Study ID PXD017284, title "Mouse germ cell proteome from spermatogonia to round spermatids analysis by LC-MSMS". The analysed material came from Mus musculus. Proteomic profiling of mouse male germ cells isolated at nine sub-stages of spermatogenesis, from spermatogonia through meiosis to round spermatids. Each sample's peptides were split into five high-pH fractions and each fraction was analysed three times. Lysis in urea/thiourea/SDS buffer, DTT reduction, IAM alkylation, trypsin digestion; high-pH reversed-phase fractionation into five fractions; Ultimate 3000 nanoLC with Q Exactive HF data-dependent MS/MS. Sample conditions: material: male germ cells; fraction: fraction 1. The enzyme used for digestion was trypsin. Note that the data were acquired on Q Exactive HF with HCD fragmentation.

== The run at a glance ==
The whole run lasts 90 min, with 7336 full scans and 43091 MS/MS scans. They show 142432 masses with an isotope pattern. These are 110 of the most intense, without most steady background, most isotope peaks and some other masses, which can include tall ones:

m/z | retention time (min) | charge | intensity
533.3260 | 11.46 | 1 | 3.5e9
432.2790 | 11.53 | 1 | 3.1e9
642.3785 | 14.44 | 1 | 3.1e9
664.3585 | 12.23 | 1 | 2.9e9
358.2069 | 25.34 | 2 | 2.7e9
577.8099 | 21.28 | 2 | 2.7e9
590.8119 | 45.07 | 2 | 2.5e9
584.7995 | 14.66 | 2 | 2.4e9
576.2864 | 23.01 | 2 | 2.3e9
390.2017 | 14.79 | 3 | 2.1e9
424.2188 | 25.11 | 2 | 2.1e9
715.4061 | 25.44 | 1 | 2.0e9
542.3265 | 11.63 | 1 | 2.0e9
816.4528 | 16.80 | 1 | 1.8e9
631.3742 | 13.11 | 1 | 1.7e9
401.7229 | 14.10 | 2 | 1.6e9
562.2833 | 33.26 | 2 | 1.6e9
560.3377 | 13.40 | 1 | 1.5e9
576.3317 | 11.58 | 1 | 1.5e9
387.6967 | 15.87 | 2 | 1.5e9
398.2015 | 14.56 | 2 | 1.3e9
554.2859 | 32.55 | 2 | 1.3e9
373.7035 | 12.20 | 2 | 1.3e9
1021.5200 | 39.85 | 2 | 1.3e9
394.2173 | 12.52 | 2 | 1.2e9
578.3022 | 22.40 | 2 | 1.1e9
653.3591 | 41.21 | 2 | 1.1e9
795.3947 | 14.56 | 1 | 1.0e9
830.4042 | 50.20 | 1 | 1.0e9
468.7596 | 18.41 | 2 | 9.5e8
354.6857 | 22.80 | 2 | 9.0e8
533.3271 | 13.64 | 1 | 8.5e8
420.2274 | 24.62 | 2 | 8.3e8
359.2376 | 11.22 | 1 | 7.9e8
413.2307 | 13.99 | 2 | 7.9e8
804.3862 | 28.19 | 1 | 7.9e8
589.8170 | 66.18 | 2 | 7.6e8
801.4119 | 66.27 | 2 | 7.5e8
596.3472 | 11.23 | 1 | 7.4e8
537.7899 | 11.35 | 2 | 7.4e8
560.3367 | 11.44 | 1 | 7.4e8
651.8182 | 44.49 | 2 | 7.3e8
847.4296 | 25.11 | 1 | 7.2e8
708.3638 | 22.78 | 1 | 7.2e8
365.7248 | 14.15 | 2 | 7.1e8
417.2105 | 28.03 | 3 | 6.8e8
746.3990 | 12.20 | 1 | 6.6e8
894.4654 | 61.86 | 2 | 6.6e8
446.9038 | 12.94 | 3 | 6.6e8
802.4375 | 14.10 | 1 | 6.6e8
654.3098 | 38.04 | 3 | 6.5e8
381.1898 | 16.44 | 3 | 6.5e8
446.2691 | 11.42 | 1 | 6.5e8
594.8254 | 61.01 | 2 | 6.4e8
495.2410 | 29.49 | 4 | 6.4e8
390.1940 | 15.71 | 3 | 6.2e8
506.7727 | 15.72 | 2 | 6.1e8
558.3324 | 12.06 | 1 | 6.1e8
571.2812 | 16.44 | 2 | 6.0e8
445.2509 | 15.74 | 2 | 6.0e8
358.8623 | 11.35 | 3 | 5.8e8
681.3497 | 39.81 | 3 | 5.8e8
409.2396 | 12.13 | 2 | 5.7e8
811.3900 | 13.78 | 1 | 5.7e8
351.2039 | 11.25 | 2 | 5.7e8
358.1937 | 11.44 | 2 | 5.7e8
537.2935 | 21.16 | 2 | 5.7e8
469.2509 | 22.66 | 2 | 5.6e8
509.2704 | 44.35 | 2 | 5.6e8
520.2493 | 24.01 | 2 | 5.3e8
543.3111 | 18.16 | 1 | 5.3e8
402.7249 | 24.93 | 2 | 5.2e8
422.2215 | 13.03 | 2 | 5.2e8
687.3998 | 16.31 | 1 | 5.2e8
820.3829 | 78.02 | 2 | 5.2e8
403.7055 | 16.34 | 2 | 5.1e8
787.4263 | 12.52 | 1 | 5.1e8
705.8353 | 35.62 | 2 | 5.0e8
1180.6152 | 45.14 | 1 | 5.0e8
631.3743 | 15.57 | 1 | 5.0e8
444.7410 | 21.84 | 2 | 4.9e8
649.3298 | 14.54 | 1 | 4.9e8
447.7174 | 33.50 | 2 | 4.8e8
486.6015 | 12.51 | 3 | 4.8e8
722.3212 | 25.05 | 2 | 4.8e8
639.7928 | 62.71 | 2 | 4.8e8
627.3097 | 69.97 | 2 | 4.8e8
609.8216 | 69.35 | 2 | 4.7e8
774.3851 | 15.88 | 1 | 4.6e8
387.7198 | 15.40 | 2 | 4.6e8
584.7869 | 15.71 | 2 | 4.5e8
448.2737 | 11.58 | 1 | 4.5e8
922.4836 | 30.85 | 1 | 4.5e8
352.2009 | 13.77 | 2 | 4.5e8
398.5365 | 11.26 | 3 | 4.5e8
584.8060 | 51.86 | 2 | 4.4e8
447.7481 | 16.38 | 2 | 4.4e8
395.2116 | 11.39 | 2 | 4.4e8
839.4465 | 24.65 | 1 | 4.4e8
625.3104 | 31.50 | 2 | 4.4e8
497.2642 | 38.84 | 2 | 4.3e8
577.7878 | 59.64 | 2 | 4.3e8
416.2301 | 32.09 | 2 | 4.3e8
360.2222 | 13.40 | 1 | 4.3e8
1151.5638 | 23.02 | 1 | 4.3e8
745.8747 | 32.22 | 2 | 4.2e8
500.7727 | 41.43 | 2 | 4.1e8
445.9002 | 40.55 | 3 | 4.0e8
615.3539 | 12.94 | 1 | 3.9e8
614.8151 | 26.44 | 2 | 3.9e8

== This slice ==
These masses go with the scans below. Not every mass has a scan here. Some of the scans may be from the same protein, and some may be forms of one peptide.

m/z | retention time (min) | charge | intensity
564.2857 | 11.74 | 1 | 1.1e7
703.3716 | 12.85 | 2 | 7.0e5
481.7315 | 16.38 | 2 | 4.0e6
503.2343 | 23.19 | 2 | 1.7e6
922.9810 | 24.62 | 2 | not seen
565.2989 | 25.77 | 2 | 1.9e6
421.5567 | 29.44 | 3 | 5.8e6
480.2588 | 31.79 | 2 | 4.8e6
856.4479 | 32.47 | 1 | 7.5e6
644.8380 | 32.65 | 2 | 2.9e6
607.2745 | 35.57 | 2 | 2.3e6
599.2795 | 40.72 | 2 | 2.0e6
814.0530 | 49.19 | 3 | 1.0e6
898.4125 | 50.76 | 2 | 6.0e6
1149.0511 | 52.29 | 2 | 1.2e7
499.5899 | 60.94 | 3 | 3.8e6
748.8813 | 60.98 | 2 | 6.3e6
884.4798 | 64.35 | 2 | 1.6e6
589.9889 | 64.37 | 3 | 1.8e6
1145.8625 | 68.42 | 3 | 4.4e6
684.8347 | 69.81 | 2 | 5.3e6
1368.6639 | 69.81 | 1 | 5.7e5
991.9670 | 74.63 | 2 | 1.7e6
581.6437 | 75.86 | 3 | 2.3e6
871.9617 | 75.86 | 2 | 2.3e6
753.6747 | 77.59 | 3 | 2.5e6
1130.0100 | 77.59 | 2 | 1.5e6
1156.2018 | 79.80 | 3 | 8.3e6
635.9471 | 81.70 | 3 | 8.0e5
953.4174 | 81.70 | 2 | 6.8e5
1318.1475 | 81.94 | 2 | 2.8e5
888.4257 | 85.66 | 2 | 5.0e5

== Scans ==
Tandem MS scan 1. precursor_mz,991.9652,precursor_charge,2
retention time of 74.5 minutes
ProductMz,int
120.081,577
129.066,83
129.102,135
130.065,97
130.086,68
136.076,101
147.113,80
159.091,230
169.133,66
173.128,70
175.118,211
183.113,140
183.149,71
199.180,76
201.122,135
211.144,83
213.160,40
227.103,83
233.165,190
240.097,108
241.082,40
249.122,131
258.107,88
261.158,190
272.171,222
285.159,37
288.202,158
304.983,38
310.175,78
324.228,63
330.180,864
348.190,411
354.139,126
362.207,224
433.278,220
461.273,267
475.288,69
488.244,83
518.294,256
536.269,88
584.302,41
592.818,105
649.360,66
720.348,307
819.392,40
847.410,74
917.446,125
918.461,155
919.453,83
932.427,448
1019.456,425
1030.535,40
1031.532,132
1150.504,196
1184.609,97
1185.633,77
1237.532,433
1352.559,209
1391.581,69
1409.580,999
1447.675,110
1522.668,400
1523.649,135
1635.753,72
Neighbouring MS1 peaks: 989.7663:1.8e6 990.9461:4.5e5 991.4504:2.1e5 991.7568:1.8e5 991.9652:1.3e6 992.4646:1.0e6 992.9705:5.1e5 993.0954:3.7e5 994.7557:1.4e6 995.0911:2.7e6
Explained peaks:
ion	m/z
Imm-F	120.081
a2	173.128
y1	175.118
b2-H2O	183.113
b2	201.122
internal FL-CO	233.165
internal TF	249.122
internal FL	261.158
y2	288.202
b3-H2O	330.180
b3	348.190
internal TFL	362.207
a4	433.278
b4	461.273
internal TFLI	475.288
y4	518.294
y6	720.348
y8	932.427
y9	1019.456
y10	1150.504
y11	1237.532
y12	1352.559
y13-H2O	1391.581
y13	1409.580
y14	1522.668
y15	1635.753
Rank 1: VTFLIGDSMSPDSDTELR (firm)
From: Folliculin-interacting protein 1 (Fnip1, Q68FD7)

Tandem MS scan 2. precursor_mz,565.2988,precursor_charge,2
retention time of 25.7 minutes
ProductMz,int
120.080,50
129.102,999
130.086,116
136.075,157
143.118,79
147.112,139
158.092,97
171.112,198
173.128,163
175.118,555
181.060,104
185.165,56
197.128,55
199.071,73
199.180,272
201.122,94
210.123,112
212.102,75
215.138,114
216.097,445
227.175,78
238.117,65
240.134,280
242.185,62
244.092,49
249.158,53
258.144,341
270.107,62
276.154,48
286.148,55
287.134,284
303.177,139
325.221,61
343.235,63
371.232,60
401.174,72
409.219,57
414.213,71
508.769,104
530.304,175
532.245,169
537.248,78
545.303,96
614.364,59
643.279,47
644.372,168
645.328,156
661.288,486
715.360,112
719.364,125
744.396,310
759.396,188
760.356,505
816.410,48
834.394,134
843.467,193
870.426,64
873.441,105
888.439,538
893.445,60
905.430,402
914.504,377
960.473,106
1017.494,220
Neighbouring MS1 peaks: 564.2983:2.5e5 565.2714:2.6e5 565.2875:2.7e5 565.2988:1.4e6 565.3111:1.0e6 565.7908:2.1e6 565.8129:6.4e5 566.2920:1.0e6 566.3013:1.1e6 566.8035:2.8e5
Explained peaks:
ion	m/z
y1-NH3	158.092
y1	175.118
b2-NH3	199.071
b2	216.097
b3-NH3	270.107
b3	287.134
y4	530.304
y5	645.328
y6	744.396
y7	843.467
y8	914.504
Rank 1: SQAVVDQINR (firm)
From: Folliculin-interacting protein 1 (Fnip1, Q68FD7)

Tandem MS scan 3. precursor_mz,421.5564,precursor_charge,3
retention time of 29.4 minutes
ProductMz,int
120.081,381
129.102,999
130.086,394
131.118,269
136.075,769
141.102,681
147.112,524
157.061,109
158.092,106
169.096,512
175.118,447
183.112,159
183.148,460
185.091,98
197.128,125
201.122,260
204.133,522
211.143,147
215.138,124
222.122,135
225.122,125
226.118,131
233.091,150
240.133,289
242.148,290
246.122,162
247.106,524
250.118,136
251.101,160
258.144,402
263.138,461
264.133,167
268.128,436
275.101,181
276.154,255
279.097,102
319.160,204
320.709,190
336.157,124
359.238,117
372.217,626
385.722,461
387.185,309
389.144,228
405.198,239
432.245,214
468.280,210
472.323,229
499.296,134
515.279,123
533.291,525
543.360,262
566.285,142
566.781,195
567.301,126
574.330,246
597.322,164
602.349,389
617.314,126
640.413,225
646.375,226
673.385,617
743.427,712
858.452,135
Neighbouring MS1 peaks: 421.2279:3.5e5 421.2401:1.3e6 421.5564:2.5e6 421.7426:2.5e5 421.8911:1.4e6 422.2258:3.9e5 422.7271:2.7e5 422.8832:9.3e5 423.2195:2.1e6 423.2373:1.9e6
Explained peaks:
ion	m/z
y1-H2O	129.102
y1-NH3	130.086
Imm-Y	136.075
y1	147.112
b2-NH3	225.122
b2	242.148
y2-H2O	258.144
y2	276.154
y6^2	372.217
y3-H2O	387.185
y3	405.198
internal PIKE	468.280
y4-H2O	515.279
y4	533.291
y9-H2O^2	566.285
y9-NH3^2	566.781
internal PIKEE	597.322
y5	646.375
y6	743.427
y7	858.452
Rank 1: IQYDPIKEEK (firm)
From: Intermembrane lipid transfer protein VPS13A (Vps13a, Q5H8C4)

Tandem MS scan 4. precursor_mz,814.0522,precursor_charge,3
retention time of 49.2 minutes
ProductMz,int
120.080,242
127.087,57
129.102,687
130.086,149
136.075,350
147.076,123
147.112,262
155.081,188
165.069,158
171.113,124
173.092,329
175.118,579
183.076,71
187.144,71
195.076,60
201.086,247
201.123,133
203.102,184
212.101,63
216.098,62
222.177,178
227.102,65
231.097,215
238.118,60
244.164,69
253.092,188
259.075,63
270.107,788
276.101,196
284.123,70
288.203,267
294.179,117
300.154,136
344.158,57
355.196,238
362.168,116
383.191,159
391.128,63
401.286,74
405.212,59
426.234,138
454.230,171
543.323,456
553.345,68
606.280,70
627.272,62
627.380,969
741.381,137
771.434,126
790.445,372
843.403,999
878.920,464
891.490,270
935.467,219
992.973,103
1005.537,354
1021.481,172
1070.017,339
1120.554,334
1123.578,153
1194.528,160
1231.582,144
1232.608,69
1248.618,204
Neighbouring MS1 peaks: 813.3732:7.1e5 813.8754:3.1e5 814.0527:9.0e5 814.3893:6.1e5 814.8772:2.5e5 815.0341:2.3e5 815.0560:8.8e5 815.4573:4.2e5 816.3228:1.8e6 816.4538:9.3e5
Explained peaks:
ion	m/z
Imm-Y	136.075
a2	173.092
y1	175.118
b2-H2O	183.076
b2	201.086
internal PGD	270.107
b3-H2O	284.123
y2	288.203
internal DIA	300.154
internal PYT-H2O	344.158
internal PYT	362.168
internal PGDI	383.191
internal PGDIA	454.230
y9^2	606.280
internal PEEDR	627.272
y5	741.381
y13^2	843.403
y14^2	878.920
y15^2	935.467
y16^2	992.973
y17^2	1021.481
y18^2	1070.017
y19^2	1120.554
y9-NH3	1194.528
Rank 1: EATPGDIAPYTIPEEDRHC[Carbamidomethyl]IR (firm)
From: Importin-7 (Ipo7, Q9EPL8)

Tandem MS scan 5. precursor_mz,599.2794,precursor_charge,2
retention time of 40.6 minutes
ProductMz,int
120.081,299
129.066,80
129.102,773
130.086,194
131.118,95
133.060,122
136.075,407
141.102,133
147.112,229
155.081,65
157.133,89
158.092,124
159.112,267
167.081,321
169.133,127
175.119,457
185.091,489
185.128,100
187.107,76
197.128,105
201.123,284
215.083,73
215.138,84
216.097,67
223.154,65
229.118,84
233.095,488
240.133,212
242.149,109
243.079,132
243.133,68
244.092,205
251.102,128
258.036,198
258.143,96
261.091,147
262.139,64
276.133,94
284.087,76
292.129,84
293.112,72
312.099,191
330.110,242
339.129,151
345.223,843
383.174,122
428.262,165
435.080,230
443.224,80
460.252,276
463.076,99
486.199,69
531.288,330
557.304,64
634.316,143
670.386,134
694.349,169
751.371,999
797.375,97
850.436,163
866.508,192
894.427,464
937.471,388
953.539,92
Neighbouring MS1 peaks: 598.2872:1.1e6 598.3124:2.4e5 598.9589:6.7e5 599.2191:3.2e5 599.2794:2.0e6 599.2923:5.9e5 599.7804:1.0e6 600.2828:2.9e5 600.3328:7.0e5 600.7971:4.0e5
Explained peaks:
ion	m/z
Imm-Y	136.075
y1-NH3	158.092
internal SV-CO	159.112
y1	175.119
internal SV	187.107
a2	233.095
b2-H2O	243.079
internal AN[Deamidated]G	244.092
b2	261.091
internal GYA	292.129
b3-H2O	330.110
y3	345.223
y4-NH3	443.224
y4	460.252
b5-H2O	486.199
y5	531.288
y6	694.349
y7	751.371
y8	850.436
y9	937.471
Rank 1: EMSVGYAN[Deamidated]GIR (firm)
From: Pyruvate dehydrogenase phosphatase regulatory subunit, mitochondrial (Pdpr, Q7TSQ8)

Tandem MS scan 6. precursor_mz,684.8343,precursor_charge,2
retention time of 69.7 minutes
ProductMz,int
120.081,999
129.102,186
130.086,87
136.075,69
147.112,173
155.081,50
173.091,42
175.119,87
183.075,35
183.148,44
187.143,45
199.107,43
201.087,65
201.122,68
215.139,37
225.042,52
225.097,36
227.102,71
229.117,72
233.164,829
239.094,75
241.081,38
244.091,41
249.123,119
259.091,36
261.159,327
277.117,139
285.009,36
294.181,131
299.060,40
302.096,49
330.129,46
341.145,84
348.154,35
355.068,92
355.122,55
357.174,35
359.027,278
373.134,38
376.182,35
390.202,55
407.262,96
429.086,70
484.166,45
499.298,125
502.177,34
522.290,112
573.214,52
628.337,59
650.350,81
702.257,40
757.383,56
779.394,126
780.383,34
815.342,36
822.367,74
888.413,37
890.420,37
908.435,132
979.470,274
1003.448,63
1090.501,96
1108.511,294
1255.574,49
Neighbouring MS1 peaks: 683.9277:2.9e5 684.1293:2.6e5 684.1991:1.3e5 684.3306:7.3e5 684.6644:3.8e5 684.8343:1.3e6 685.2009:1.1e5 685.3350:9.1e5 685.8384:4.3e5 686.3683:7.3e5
Explained peaks:
ion	m/z
Imm-F	120.081
y1-H2O	129.102
y1-NH3	130.086
y1	147.112
internal EA-CO	173.091
internal EA-H2O	183.075
internal EA	201.087
internal DL-CO	201.122
internal DL	229.117
a2	233.164
internal EE-H2O	241.081
internal QD	244.091
internal FE-CO	249.123
internal EE	259.091
b2	261.159
internal FE	277.117
y2	294.181
internal EAE	330.129
internal FEA	348.154
internal EQD-H2O	355.122
internal QDL	357.174
internal EQD	373.134
b3	390.202
y3	407.262
internal EEQD	502.177
y4	522.290
y5	650.350
y6	779.394
y7-H2O	890.420
y7	908.435
y8	979.470
y9-H2O	1090.501
y9	1108.511
y10	1255.574
Rank 1: LFEAEEQDLFK (firm)
From: EH domain-containing protein 1 (Ehd1, Q9WVK4)

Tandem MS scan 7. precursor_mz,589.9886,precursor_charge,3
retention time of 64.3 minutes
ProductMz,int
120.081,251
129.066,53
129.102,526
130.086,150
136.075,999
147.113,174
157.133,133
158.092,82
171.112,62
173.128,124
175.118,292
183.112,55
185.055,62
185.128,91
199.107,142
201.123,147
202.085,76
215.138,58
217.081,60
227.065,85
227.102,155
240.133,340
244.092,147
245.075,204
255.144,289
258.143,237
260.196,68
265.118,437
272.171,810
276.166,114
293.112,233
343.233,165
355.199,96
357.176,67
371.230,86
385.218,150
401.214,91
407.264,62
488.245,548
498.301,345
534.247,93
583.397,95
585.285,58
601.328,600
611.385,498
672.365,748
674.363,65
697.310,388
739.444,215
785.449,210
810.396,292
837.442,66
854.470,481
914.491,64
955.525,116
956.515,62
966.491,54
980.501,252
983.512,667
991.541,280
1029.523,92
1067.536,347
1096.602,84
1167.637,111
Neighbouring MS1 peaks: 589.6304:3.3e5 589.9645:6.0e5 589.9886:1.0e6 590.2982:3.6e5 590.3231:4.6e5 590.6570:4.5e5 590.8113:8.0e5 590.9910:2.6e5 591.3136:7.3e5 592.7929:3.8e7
Explained peaks:
ion	m/z
b2-NH3^2	120.081
internal LA-CO	157.133
y1-NH3	158.092
y1	175.118
internal LA	185.128
internal EP-CO	199.107
internal SE	217.081
internal DE-H2O	227.065
internal EP	227.102
internal QD	244.092
internal DE	245.075
y2-NH3	255.144
y2	272.171
internal LQD	357.176
b3	385.218
y3	401.214
y4	488.245
b4	498.301
y5	601.328
b5	611.385
y6	672.365
b6	739.444
y7	785.449
b7-NH3	837.442
b7	854.470
y8	914.491
b8-NH3	966.491
b8	983.512
y9	1029.523
b9	1096.602
b10	1167.637
Rank 1: RVELLQDELALSEPR (firm)
From: Protein phosphatase 1 regulatory subunit 21 (Ppp1r21, Q3TDD9)
Probably co-isolated: ISGLIYEETR (2+), giving b2 201.123, b3 258.143, y2 276.166, b4 371.230, y4 534.247, y5 697.310, y6 810.396, y8 980.501, y9 1067.536

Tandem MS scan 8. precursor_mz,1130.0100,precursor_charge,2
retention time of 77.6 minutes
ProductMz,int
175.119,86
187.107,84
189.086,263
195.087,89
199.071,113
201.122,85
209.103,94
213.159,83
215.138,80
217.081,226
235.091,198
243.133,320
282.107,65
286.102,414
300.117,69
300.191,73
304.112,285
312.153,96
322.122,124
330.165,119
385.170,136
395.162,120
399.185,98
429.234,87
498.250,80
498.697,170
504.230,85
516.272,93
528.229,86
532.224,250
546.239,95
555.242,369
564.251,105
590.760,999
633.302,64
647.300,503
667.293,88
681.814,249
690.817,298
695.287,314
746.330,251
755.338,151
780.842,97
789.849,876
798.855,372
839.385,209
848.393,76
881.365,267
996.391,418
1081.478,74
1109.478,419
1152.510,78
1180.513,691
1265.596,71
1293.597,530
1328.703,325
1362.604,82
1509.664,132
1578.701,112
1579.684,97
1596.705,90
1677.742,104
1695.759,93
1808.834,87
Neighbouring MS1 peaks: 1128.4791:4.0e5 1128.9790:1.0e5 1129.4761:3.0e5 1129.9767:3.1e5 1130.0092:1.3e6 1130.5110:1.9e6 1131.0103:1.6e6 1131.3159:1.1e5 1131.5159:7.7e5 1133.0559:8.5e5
Explained peaks:
ion	m/z
internal SV	187.107
internal ST	189.086
b2	195.087
internal LS	201.122
internal VL	213.159
internal LE-CO	215.138
y2-H2O	217.081
y2	235.091
internal LE	243.133
internal SVL	300.191
y3-H2O	304.112
internal LSE-H2O	312.153
y3	322.122
internal LSE	330.165
b4	395.162
internal ESVL	429.234
a5	504.230
b5	532.224
y5-H2O	546.239
y5	564.251
b10^2	590.760
b11^2	647.300
a6	667.293
b12-H2O^2	681.814
b12^2	690.817
b6	695.287
b13-H2O^2	746.330
b13^2	755.338
b14-H2O^2	789.849
b14^2	798.855
b15-H2O^2	839.385
b15^2	848.393
b7	881.365
b8	996.391
a9	1081.478
b9	1109.478
a10	1152.510
b10	1180.513
a11	1265.596
b11	1293.597
b13	1509.664
b14-H2O	1578.701
b14	1596.705
b15	1695.759
Rank 1: HGAEHYWDLALSESVLESTD (firm)
From: U4/U6 small nuclear ribonucleoprotein Prp3 (Prpf3, Q922U1)

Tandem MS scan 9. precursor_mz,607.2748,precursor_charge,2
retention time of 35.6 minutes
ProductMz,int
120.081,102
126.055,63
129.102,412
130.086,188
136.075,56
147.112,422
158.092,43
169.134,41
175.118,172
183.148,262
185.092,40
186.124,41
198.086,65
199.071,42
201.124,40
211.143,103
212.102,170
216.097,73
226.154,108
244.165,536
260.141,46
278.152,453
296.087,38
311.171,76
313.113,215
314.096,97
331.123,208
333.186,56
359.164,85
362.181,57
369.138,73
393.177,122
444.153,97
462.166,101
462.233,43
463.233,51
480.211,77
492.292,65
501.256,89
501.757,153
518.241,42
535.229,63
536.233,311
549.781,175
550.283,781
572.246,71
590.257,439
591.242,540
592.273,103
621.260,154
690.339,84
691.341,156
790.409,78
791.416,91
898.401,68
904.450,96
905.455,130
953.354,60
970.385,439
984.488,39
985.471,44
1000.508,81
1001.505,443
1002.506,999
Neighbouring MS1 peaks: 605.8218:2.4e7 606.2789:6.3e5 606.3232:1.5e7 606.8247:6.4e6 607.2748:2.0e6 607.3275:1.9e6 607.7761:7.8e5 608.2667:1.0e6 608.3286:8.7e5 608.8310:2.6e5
Explained peaks:
ion	m/z
Imm-F	120.081
y1-H2O	129.102
y1-NH3	130.086
y1	147.112
y2-H2O	226.154
y2	244.165
b3	359.164
b5	621.260
b8-NH3	953.354
b8	970.385
Rank 1: RSDFDFSDPK (good)
From: Intermembrane lipid transfer protein VPS13A (Vps13a, Q5H8C4)

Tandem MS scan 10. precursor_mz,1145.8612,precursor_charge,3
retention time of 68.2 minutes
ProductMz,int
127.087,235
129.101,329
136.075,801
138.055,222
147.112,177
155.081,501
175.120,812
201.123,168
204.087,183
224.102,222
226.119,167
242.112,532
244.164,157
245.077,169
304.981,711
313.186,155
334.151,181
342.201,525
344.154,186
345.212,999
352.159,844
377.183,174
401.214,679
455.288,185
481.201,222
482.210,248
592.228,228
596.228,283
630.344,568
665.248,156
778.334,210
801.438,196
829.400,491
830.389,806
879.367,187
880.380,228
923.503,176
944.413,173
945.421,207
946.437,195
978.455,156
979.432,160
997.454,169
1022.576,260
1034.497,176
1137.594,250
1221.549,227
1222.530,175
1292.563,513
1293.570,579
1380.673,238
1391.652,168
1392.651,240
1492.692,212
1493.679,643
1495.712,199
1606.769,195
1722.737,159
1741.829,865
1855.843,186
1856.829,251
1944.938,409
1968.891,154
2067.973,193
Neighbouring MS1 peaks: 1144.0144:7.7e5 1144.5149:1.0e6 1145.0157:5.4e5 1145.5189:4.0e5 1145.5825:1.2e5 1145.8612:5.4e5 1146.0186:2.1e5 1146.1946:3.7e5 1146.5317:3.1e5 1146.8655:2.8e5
Explained peaks:
ion	m/z
a2	127.087
y1-H2O	129.101
Imm-Y	136.075
y1	147.112
b2	155.081
b3-H2O	224.102
b3	242.112
internal NVV	313.186
internal TQN	344.154
internal DVH	352.159
y6	630.344
y8	923.503
y9	1022.576
y18^2	1034.497
y10	1137.594
y12	1380.673
y13	1495.712
y16	1855.843
y17	1968.891
y18	2067.973
Rank 1: GPSYEDLYTQNVVINMDDQDDVHRPSLEGK isolated at M+1 (good)
From: General transcription factor IIE subunit 1 (Gtf2e1, Q9D0D5)

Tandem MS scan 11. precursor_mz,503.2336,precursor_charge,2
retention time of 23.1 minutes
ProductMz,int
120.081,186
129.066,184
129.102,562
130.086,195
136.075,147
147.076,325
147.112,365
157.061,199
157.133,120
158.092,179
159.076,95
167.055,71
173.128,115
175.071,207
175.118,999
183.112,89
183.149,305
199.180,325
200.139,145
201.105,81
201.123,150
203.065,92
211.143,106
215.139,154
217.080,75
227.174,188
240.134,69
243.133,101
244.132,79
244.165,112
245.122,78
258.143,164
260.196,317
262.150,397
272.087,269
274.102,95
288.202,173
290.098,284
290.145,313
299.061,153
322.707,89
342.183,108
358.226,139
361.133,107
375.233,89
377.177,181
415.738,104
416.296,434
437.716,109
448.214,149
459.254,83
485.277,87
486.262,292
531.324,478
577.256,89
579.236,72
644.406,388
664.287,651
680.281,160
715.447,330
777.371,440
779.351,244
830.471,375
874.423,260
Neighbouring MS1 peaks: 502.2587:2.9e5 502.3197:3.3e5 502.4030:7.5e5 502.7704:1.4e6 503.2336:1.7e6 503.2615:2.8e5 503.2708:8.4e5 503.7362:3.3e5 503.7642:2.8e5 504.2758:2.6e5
Explained peaks:
ion	m/z
y1-NH3	158.092
y1	175.118
a2	201.105
internal ASD	274.102
y2	290.145
b3	342.183
y3	377.177
y8^2	437.716
y4	448.214
y5	577.256
y6	664.287
y7	777.371
y8	874.423
Rank 1: MPLSEASDR (firm)
From: Ribosome-releasing factor 2, mitochondrial (Gfm2, Q8R2Q4)

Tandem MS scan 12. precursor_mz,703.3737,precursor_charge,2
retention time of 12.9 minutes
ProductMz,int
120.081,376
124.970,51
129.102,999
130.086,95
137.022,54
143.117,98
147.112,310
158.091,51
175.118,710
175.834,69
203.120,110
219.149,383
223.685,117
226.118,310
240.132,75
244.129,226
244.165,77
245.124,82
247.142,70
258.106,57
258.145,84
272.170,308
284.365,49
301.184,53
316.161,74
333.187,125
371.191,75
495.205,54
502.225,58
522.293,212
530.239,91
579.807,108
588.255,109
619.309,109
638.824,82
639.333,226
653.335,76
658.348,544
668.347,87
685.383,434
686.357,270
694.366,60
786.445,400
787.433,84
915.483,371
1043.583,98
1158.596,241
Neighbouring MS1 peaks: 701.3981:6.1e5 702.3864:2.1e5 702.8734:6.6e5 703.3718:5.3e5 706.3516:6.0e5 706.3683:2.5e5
Explained peaks:
ion	m/z
Imm-F	120.081
y1-H2O	129.102
y1-NH3	130.086
y1	147.112
a2	219.149
internal DK	244.129
b2	247.142
y2-H2O	258.145
y8^2	522.293
y9^2	579.807
b5	619.309
y10^2	653.335
y5	658.348
precursor-NH3^2	694.366
y6	786.445
y7	915.483
y8	1043.583
y9	1158.596
Rank 1: VFDKEKPREEK isolated at M+1 (firm)
From: Intermembrane lipid transfer protein VPS13A (Vps13a, Q5H8C4)

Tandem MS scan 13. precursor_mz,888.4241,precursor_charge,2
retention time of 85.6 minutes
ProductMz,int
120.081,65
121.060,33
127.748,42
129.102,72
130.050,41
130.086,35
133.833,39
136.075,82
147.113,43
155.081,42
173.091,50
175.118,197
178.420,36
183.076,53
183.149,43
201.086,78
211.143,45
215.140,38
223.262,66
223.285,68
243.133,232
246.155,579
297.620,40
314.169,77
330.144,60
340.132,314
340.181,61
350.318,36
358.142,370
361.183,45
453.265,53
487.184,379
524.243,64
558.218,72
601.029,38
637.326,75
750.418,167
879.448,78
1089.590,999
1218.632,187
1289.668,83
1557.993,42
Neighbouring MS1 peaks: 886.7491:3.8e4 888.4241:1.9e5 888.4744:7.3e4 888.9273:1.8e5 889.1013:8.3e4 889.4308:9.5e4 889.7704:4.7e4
Explained peaks:
ion	m/z
Imm-Y	136.075
internal EA-CO	173.091
y1	175.118
internal EA-H2O	183.076
internal PL-CO	183.149
internal EA	201.086
internal PL	211.143
internal TI	215.140
internal IE	243.133
y2	246.155
internal IEA	314.169
a3	330.144
b3-H2O	340.132
b3	358.142
y3	361.183
b4	487.184
y4	524.243
b5	558.218
y5	637.326
y6	750.418
y7	879.448
y9	1089.590
y10	1218.632
y11	1289.668
Rank 1: C[Pyro-carbamidomethyl]TIEAEPLEIIYDAR (fair)
From: Intermembrane lipid transfer protein VPS13A (Vps13a, Q5H8C4), if the peptide is right

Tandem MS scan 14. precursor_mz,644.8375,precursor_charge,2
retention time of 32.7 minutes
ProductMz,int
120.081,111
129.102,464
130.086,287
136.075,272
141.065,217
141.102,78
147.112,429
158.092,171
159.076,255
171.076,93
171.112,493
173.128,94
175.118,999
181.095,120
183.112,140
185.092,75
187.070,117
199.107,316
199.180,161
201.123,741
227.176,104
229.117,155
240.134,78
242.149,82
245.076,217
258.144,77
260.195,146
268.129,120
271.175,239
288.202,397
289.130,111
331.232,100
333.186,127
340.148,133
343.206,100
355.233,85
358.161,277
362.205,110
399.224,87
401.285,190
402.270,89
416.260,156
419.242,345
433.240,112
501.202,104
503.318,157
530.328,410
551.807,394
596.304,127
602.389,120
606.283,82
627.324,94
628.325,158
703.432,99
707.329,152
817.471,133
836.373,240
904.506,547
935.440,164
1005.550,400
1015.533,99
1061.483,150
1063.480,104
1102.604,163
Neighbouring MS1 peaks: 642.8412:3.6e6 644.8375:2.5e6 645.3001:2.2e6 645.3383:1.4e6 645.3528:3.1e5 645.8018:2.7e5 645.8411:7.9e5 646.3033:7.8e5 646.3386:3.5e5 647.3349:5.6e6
Explained peaks:
ion	m/z
y1-H2O	129.102
y1-NH3	130.086
y1	147.112
a2	159.076
b2	187.070
y2	260.195
y3	331.232
y4	402.270
y5	503.318
y11^2	551.807
y6	602.389
y7	703.432
y8	817.471
y9	904.506
y10	1005.550
y11	1102.604
Rank 1: GEPTSNTVTAAIK (firm)
From: Intermembrane lipid transfer protein VPS13A (Vps13a, Q5H8C4)

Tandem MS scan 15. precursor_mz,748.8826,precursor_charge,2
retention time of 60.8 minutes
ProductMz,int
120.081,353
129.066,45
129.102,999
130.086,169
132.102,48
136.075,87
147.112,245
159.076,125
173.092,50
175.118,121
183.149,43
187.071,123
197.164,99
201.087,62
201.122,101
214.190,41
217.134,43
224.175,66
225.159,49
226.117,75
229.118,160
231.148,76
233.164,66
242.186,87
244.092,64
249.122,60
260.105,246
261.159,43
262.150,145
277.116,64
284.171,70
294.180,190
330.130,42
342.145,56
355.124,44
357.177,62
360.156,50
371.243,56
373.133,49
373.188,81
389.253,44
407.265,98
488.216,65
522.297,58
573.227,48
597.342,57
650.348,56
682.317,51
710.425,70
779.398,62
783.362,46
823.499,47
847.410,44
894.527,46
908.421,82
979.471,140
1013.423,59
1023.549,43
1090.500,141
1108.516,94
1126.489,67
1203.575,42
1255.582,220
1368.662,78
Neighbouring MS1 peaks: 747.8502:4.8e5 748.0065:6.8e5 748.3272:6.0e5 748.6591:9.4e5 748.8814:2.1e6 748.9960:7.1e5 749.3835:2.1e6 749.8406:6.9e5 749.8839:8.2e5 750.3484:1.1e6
Compared with scan 6, this peptide measures about 128.10 Da heavier. Recurring here: that scan's y2, y3, y4, y5, y6, y8, y9 and y10. Moved by the same mass: that scan's b2 to 389.253 (b3 here).
Explained peaks:
ion	m/z
Imm-F	120.081
y1-H2O	129.102
y1-NH3	130.086
y1	147.112
a2	214.190
b2-H2O	224.175
b2-NH3	225.159
b2	242.186
y2	294.180
internal EAE	330.130
internal EQD-H2O	355.124
internal QDL	357.177
b3-H2O	371.243
internal EQD	373.133
b3	389.253
y3	407.265
y4	522.297
y5	650.348
y6	779.398
b7	847.410
y8	979.471
b9	1090.500
y9	1108.516
b10	1203.575
y10	1255.582
y11	1368.662
Rank 1: KLFEAEEQDLFK (firm)
From: EH domain-containing protein 1 (Ehd1, Q9WVK4)

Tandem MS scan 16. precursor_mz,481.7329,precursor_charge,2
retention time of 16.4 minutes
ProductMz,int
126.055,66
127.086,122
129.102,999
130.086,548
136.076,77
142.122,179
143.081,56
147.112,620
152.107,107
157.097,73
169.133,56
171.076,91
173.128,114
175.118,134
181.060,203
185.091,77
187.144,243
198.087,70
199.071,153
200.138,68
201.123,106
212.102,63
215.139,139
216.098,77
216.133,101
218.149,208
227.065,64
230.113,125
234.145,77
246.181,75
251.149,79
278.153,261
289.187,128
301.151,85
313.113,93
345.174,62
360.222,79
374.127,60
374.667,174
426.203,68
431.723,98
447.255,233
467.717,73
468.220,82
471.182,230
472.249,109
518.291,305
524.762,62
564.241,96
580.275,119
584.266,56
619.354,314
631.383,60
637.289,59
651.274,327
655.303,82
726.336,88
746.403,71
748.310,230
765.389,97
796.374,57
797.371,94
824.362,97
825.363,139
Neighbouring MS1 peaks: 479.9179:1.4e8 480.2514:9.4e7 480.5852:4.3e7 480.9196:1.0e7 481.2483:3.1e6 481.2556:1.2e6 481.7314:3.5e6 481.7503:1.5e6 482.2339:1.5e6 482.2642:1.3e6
Explained peaks:
ion	m/z
y1-H2O	129.102
y1-NH3	130.086
y1	147.112
a2	187.144
b2	215.139
y2	278.153
internal SGND	374.127
y7^2	374.667
internal PSGND	471.182
y5	564.241
y6	651.274
Rank 1: LTPSGNDMK (firm)
From: Intermembrane lipid transfer protein VPS13A (Vps13a, Q5H8C4)

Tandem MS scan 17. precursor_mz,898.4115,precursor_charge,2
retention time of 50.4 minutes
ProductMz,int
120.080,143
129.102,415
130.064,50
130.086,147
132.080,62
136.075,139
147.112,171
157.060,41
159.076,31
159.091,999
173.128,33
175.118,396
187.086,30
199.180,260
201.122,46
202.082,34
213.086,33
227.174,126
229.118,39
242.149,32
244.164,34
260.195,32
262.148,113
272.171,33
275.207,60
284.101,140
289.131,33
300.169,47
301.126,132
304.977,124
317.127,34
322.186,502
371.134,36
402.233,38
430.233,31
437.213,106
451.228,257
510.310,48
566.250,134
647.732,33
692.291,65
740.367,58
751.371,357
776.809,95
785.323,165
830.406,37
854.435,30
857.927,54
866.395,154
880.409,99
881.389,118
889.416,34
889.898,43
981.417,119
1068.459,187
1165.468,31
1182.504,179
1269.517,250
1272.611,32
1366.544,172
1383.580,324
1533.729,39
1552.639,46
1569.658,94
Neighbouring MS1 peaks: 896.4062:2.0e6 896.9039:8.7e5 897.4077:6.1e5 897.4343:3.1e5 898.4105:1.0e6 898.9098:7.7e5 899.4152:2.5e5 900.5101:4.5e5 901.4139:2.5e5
Explained peaks:
ion	m/z
Imm-F	120.080
Imm-W	159.091
y1	175.118
a2	199.180
internal NS	202.082
b2	227.174
internal LW	300.169
internal WN	301.126
y3	451.228
y4	566.250
y12^2	692.291
y6	751.371
y13-NH3^2	776.809
y13^2	785.323
y7	866.395
precursor-H2O^2	889.416
precursor-NH3^2	889.898
y8	981.417
y9	1068.459
y10-NH3	1165.468
y10	1182.504
y11	1269.517
y12-NH3	1366.544
y12	1383.580
y13-NH3	1552.639
y13	1569.658
Rank 1: LLWNSNSDDGKDFER (firm)
From: Ribosome-releasing factor 2, mitochondrial (Gfm2, Q8R2Q4)

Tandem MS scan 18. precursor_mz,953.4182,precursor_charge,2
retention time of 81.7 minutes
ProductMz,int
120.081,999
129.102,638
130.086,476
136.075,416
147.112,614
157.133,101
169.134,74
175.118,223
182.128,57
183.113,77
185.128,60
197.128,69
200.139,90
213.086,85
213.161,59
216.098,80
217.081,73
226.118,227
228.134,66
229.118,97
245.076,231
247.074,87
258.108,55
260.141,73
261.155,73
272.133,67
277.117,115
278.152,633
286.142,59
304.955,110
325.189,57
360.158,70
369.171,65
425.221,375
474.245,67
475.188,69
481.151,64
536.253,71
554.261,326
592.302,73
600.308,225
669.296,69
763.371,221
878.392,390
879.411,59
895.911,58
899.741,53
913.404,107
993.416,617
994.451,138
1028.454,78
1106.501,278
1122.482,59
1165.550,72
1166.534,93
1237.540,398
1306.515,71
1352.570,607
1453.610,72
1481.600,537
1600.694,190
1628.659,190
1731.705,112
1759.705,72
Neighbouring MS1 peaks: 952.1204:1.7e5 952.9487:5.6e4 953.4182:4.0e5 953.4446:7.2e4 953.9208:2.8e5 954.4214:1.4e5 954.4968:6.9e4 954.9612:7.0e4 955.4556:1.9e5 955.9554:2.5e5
Explained peaks:
ion	m/z
Imm-F	120.081
y1-H2O	129.102
y1-NH3	130.086
Imm-Y	136.075
y1	147.112
internal SQ	216.098
internal DE-CO	217.081
internal DL	229.118
internal DE	245.076
internal MD	247.074
y2-H2O	260.141
b2	272.133
internal EF	277.117
y2	278.152
internal DLM	360.158
y3	425.221
y4-H2O	536.253
y4	554.261
b5	600.308
y5	669.296
b6	763.371
b7	878.392
y14^2	895.911
y7	913.404
b8	993.416
y8	1028.454
b9	1106.501
b10	1237.540
y10	1306.515
b11	1352.570
a12	1453.610
b12	1481.600
b13	1628.659
b14	1759.705
Rank 1: DRSQLYDDLMDEFMK (firm)
From: NAD-dependent malic enzyme, mitochondrial (Me2, Q99KE1)

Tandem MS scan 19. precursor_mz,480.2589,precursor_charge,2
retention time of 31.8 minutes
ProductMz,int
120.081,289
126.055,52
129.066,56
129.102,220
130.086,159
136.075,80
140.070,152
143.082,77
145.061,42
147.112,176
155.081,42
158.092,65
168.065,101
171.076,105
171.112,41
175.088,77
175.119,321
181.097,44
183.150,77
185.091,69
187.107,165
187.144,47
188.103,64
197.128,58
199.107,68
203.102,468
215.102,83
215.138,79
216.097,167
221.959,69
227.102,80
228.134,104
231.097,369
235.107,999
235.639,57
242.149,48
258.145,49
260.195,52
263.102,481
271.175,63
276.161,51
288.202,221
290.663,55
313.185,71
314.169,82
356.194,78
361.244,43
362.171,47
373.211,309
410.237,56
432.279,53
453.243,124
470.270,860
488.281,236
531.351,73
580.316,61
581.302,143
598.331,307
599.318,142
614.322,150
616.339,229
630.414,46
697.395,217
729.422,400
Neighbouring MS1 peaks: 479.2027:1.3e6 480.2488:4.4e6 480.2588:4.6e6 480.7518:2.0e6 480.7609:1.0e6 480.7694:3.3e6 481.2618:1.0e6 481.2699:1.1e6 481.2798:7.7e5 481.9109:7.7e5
Explained peaks:
ion	m/z
y1-NH3	158.092
y1	175.119
a2	203.102
b2	231.097
y4-H2O^2	235.639
y2-NH3	271.175
y2	288.202
internal LQA	313.185
internal AEL	314.169
y4-H2O	470.270
y4	488.281
y5-H2O	598.331
y5-NH3	599.318
y5	616.339
y6	729.422
Rank 1: TELQAELR (firm)
From: Optic atrophy 3 (Opa3, A0A0U1RPB1)
Probably co-isolated: NTDVVATLK (2+), giving y1 147.112, b2 216.097, y2 260.195, y3 361.244, y4 432.279, y5 531.351, y6 630.414

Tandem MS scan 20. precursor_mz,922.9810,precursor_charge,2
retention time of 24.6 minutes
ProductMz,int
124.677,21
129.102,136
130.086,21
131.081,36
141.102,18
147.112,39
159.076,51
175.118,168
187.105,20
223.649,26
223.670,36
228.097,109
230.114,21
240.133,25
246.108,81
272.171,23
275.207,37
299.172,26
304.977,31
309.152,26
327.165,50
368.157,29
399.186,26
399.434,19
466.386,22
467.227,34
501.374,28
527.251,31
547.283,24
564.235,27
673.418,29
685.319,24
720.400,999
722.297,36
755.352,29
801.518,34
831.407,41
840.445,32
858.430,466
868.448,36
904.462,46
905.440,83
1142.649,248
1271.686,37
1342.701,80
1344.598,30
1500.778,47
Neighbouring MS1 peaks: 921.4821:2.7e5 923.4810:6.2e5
Explained peaks:
ion	m/z
y1-H2O	129.102
y1-NH3	130.086
a2	131.081
y1	147.112
b2	159.076
b3-H2O	228.097
internal SAA	230.114
b3	246.108
y2	275.207
b4-H2O	327.165
y4	501.374
y6	673.418
b8-H2O	685.319
y7	801.518
y10	1142.649
y11	1271.686
y12	1342.701
b14	1344.598
y14	1500.778
Rank 1: SASVSAAEPEDKGDIIKK (firm)
From: Intermembrane lipid transfer protein VPS13A (Vps13a, Q5H8C4)

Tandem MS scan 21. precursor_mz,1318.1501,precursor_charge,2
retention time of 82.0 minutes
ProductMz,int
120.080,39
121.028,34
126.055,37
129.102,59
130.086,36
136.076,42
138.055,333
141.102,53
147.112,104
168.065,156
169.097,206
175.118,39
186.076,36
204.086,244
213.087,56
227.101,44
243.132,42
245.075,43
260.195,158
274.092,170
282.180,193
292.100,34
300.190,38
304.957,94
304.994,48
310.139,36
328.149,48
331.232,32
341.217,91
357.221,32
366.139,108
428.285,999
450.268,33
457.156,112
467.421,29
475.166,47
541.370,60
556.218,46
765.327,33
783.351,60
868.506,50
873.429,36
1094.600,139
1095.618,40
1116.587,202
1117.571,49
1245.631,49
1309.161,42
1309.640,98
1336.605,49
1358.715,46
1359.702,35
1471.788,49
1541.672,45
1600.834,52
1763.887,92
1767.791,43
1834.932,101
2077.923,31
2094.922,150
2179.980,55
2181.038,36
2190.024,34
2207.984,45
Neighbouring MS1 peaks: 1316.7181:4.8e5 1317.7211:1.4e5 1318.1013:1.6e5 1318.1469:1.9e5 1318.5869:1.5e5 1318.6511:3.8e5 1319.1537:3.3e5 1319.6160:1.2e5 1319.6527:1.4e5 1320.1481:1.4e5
Explained peaks:
ion	m/z
y1-H2O	129.102
y1-NH3	130.086
Imm-Y	136.076
internal PA-CO	141.102
y1	147.112
internal PA	169.097
b2-H2O	213.087
internal PE	227.101
internal EI	243.132
internal ED	245.075
y2	260.195
internal IPA	282.180
internal EPT-H2O	310.139
internal EPT	328.149
y3	331.232
y4	428.285
b4-H2O	457.156
b4	475.166
y5	541.370
b5-H2O	556.218
b7-H2O	783.351
y8	868.506
y10	1094.600
y11	1245.631
precursor-H2O^2	1309.161
precursor-NH3^2	1309.640
y12	1358.715
y13	1471.788
b13	1541.672
y14	1600.834
y15	1763.887
b15	1767.791
y16	1834.932
b18-NH3	2077.923
b18	2094.922
b19-H2O	2190.024
b19	2207.984
Rank 1: ETEDVNLAYEILEPEPTEIPALK with a sodium ion in place of a proton (+21.982 Da); the site is not settled (good)
From: General transcription factor IIE subunit 1 (Gtf2e1, Q9D0D5)

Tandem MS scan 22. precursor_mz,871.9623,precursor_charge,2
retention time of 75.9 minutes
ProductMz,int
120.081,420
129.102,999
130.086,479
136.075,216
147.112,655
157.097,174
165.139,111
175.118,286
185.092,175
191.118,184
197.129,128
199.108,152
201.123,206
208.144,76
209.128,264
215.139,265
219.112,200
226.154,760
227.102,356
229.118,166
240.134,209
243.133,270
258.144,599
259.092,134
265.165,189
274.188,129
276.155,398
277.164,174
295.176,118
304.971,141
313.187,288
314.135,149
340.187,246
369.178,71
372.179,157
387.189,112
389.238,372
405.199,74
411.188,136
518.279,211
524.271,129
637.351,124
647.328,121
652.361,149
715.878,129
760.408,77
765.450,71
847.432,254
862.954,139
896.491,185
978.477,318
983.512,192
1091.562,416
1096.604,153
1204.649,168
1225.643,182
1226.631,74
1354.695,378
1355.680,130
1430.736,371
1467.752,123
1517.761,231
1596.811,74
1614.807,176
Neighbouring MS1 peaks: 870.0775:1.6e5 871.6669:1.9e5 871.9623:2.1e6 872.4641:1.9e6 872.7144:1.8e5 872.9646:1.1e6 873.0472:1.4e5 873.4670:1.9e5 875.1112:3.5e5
Explained peaks:
ion	m/z
y1-H2O	129.102
y1-NH3	130.086
y1	147.112
internal PS-CO	157.097
internal PS	185.092
internal PE-CO	199.108
internal SL	201.123
b2-H2O	208.144
b2-NH3	209.128
internal EI-CO	215.139
b2	226.154
internal PE	227.102
internal EI	243.133
y2-H2O	258.144
internal EE	259.092
y2	276.155
b3-H2O	295.176
b3	313.187
internal SPE	314.135
internal PEI	340.187
y3	389.238
internal PSPE	411.188
y4	518.279
internal PSPEI	524.271
internal PSPEIL	637.351
y5	647.328
b6	652.361
y12^2	715.878
y6	760.408
b7	765.450
y7	847.432
precursor-H2O^2	862.954
b8	896.491
y8	978.477
b9	983.512
y9	1091.562
b10	1096.604
y10	1204.649
b11	1225.643
b12	1354.695
y12	1430.736
b13	1467.752
y13	1517.761
b14	1596.811
y14	1614.807
Rank 1: KPSPEILMSLEELEK (firm)
From: Intermembrane lipid transfer protein VPS13A (Vps13a, Q5H8C4)

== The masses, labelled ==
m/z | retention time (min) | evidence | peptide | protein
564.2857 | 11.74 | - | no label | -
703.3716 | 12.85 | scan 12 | VFDKEKPREEK isolated at M+1 | Vps13a
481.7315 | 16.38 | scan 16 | LTPSGNDMK | Vps13a
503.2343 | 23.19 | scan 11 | MPLSEASDR | Gfm2
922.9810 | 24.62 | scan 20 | SASVSAAEPEDKGDIIKK | Vps13a
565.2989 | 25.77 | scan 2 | SQAVVDQINR | Fnip1
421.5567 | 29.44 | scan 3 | IQYDPIKEEK | Vps13a
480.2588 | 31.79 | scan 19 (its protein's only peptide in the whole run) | TELQAELR | Opa3 (rests on one peptide)
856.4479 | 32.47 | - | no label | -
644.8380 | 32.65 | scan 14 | GEPTSNTVTAAIK | Vps13a
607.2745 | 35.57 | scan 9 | RSDFDFSDPK | Vps13a
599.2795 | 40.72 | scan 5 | EMSVGYAN[Deamidated]GIR | Pdpr
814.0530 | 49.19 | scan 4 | EATPGDIAPYTIPEEDRHC[Carbamidomethyl]IR | Ipo7
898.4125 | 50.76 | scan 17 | LLWNSNSDDGKDFER | Gfm2
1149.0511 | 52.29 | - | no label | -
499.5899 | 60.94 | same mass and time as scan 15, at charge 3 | KLFEAEEQDLFK | Ehd1
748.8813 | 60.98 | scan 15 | KLFEAEEQDLFK | Ehd1
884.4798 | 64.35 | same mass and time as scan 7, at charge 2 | RVELLQDELALSEPR | Ppp1r21
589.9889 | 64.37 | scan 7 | RVELLQDELALSEPR | Ppp1r21
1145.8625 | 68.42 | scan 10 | GPSYEDLYTQNVVINMDDQDDVHRPSLEGK isolated at M+1 | Gtf2e1
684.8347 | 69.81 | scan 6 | LFEAEEQDLFK | Ehd1
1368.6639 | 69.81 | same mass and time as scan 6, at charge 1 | LFEAEEQDLFK | Ehd1
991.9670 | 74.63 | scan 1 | VTFLIGDSMSPDSDTELR | Fnip1
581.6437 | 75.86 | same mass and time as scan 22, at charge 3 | KPSPEILMSLEELEK | Vps13a
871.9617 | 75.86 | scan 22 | KPSPEILMSLEELEK | Vps13a
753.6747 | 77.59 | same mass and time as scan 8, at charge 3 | HGAEHYWDLALSESVLESTD | Prpf3
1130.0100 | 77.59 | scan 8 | HGAEHYWDLALSESVLESTD | Prpf3
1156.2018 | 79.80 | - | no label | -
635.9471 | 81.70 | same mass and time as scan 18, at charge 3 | DRSQLYDDLMDEFMK | Me2
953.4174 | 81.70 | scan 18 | DRSQLYDDLMDEFMK | Me2
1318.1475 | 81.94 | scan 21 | ETEDVNLAYEILEPEPTEIPALK and a sodium ion in place of a proton (+21.982 Da), position not fixed by the fragments | Gtf2e1
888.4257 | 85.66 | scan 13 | C[Pyro-carbamidomethyl]TIEAEPLEIIYDAR (uncertain) | Vps13a, if the peptide is right

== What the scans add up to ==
- Scans 1 and 2: 2 peptides of Folliculin-interacting protein 1 (Fnip1, Q68FD7). These scans cover residues 751-778 of its 1165 residues.
- Scans 3, 9, 12, 14, 16, 20 and 22: 7 peptides of Intermembrane lipid transfer protein VPS13A (Vps13a, Q5H8C4). These scans cover residues 96-105, 125-135, 267-276, 377-391, 1017-1034, 1582-1594 and 2597-2605 of its 3166 residues. Scan 13 may belong here too.
- Scans 6 and 15: 2 peptides of EH domain-containing protein 1 (Ehd1, Q9WVK4). These scans cover residues 269-280 of its 534 residues.
- Scans 10 and 21: 2 peptides of General transcription factor IIE subunit 1 (Gtf2e1, Q9D0D5). These scans cover residues 193-215 and 243-272 of its 440 residues.
- Scans 11 and 17: 2 peptides of Ribosome-releasing factor 2, mitochondrial (Gfm2, Q8R2Q4). These scans cover residues 244-267 of its 779 residues.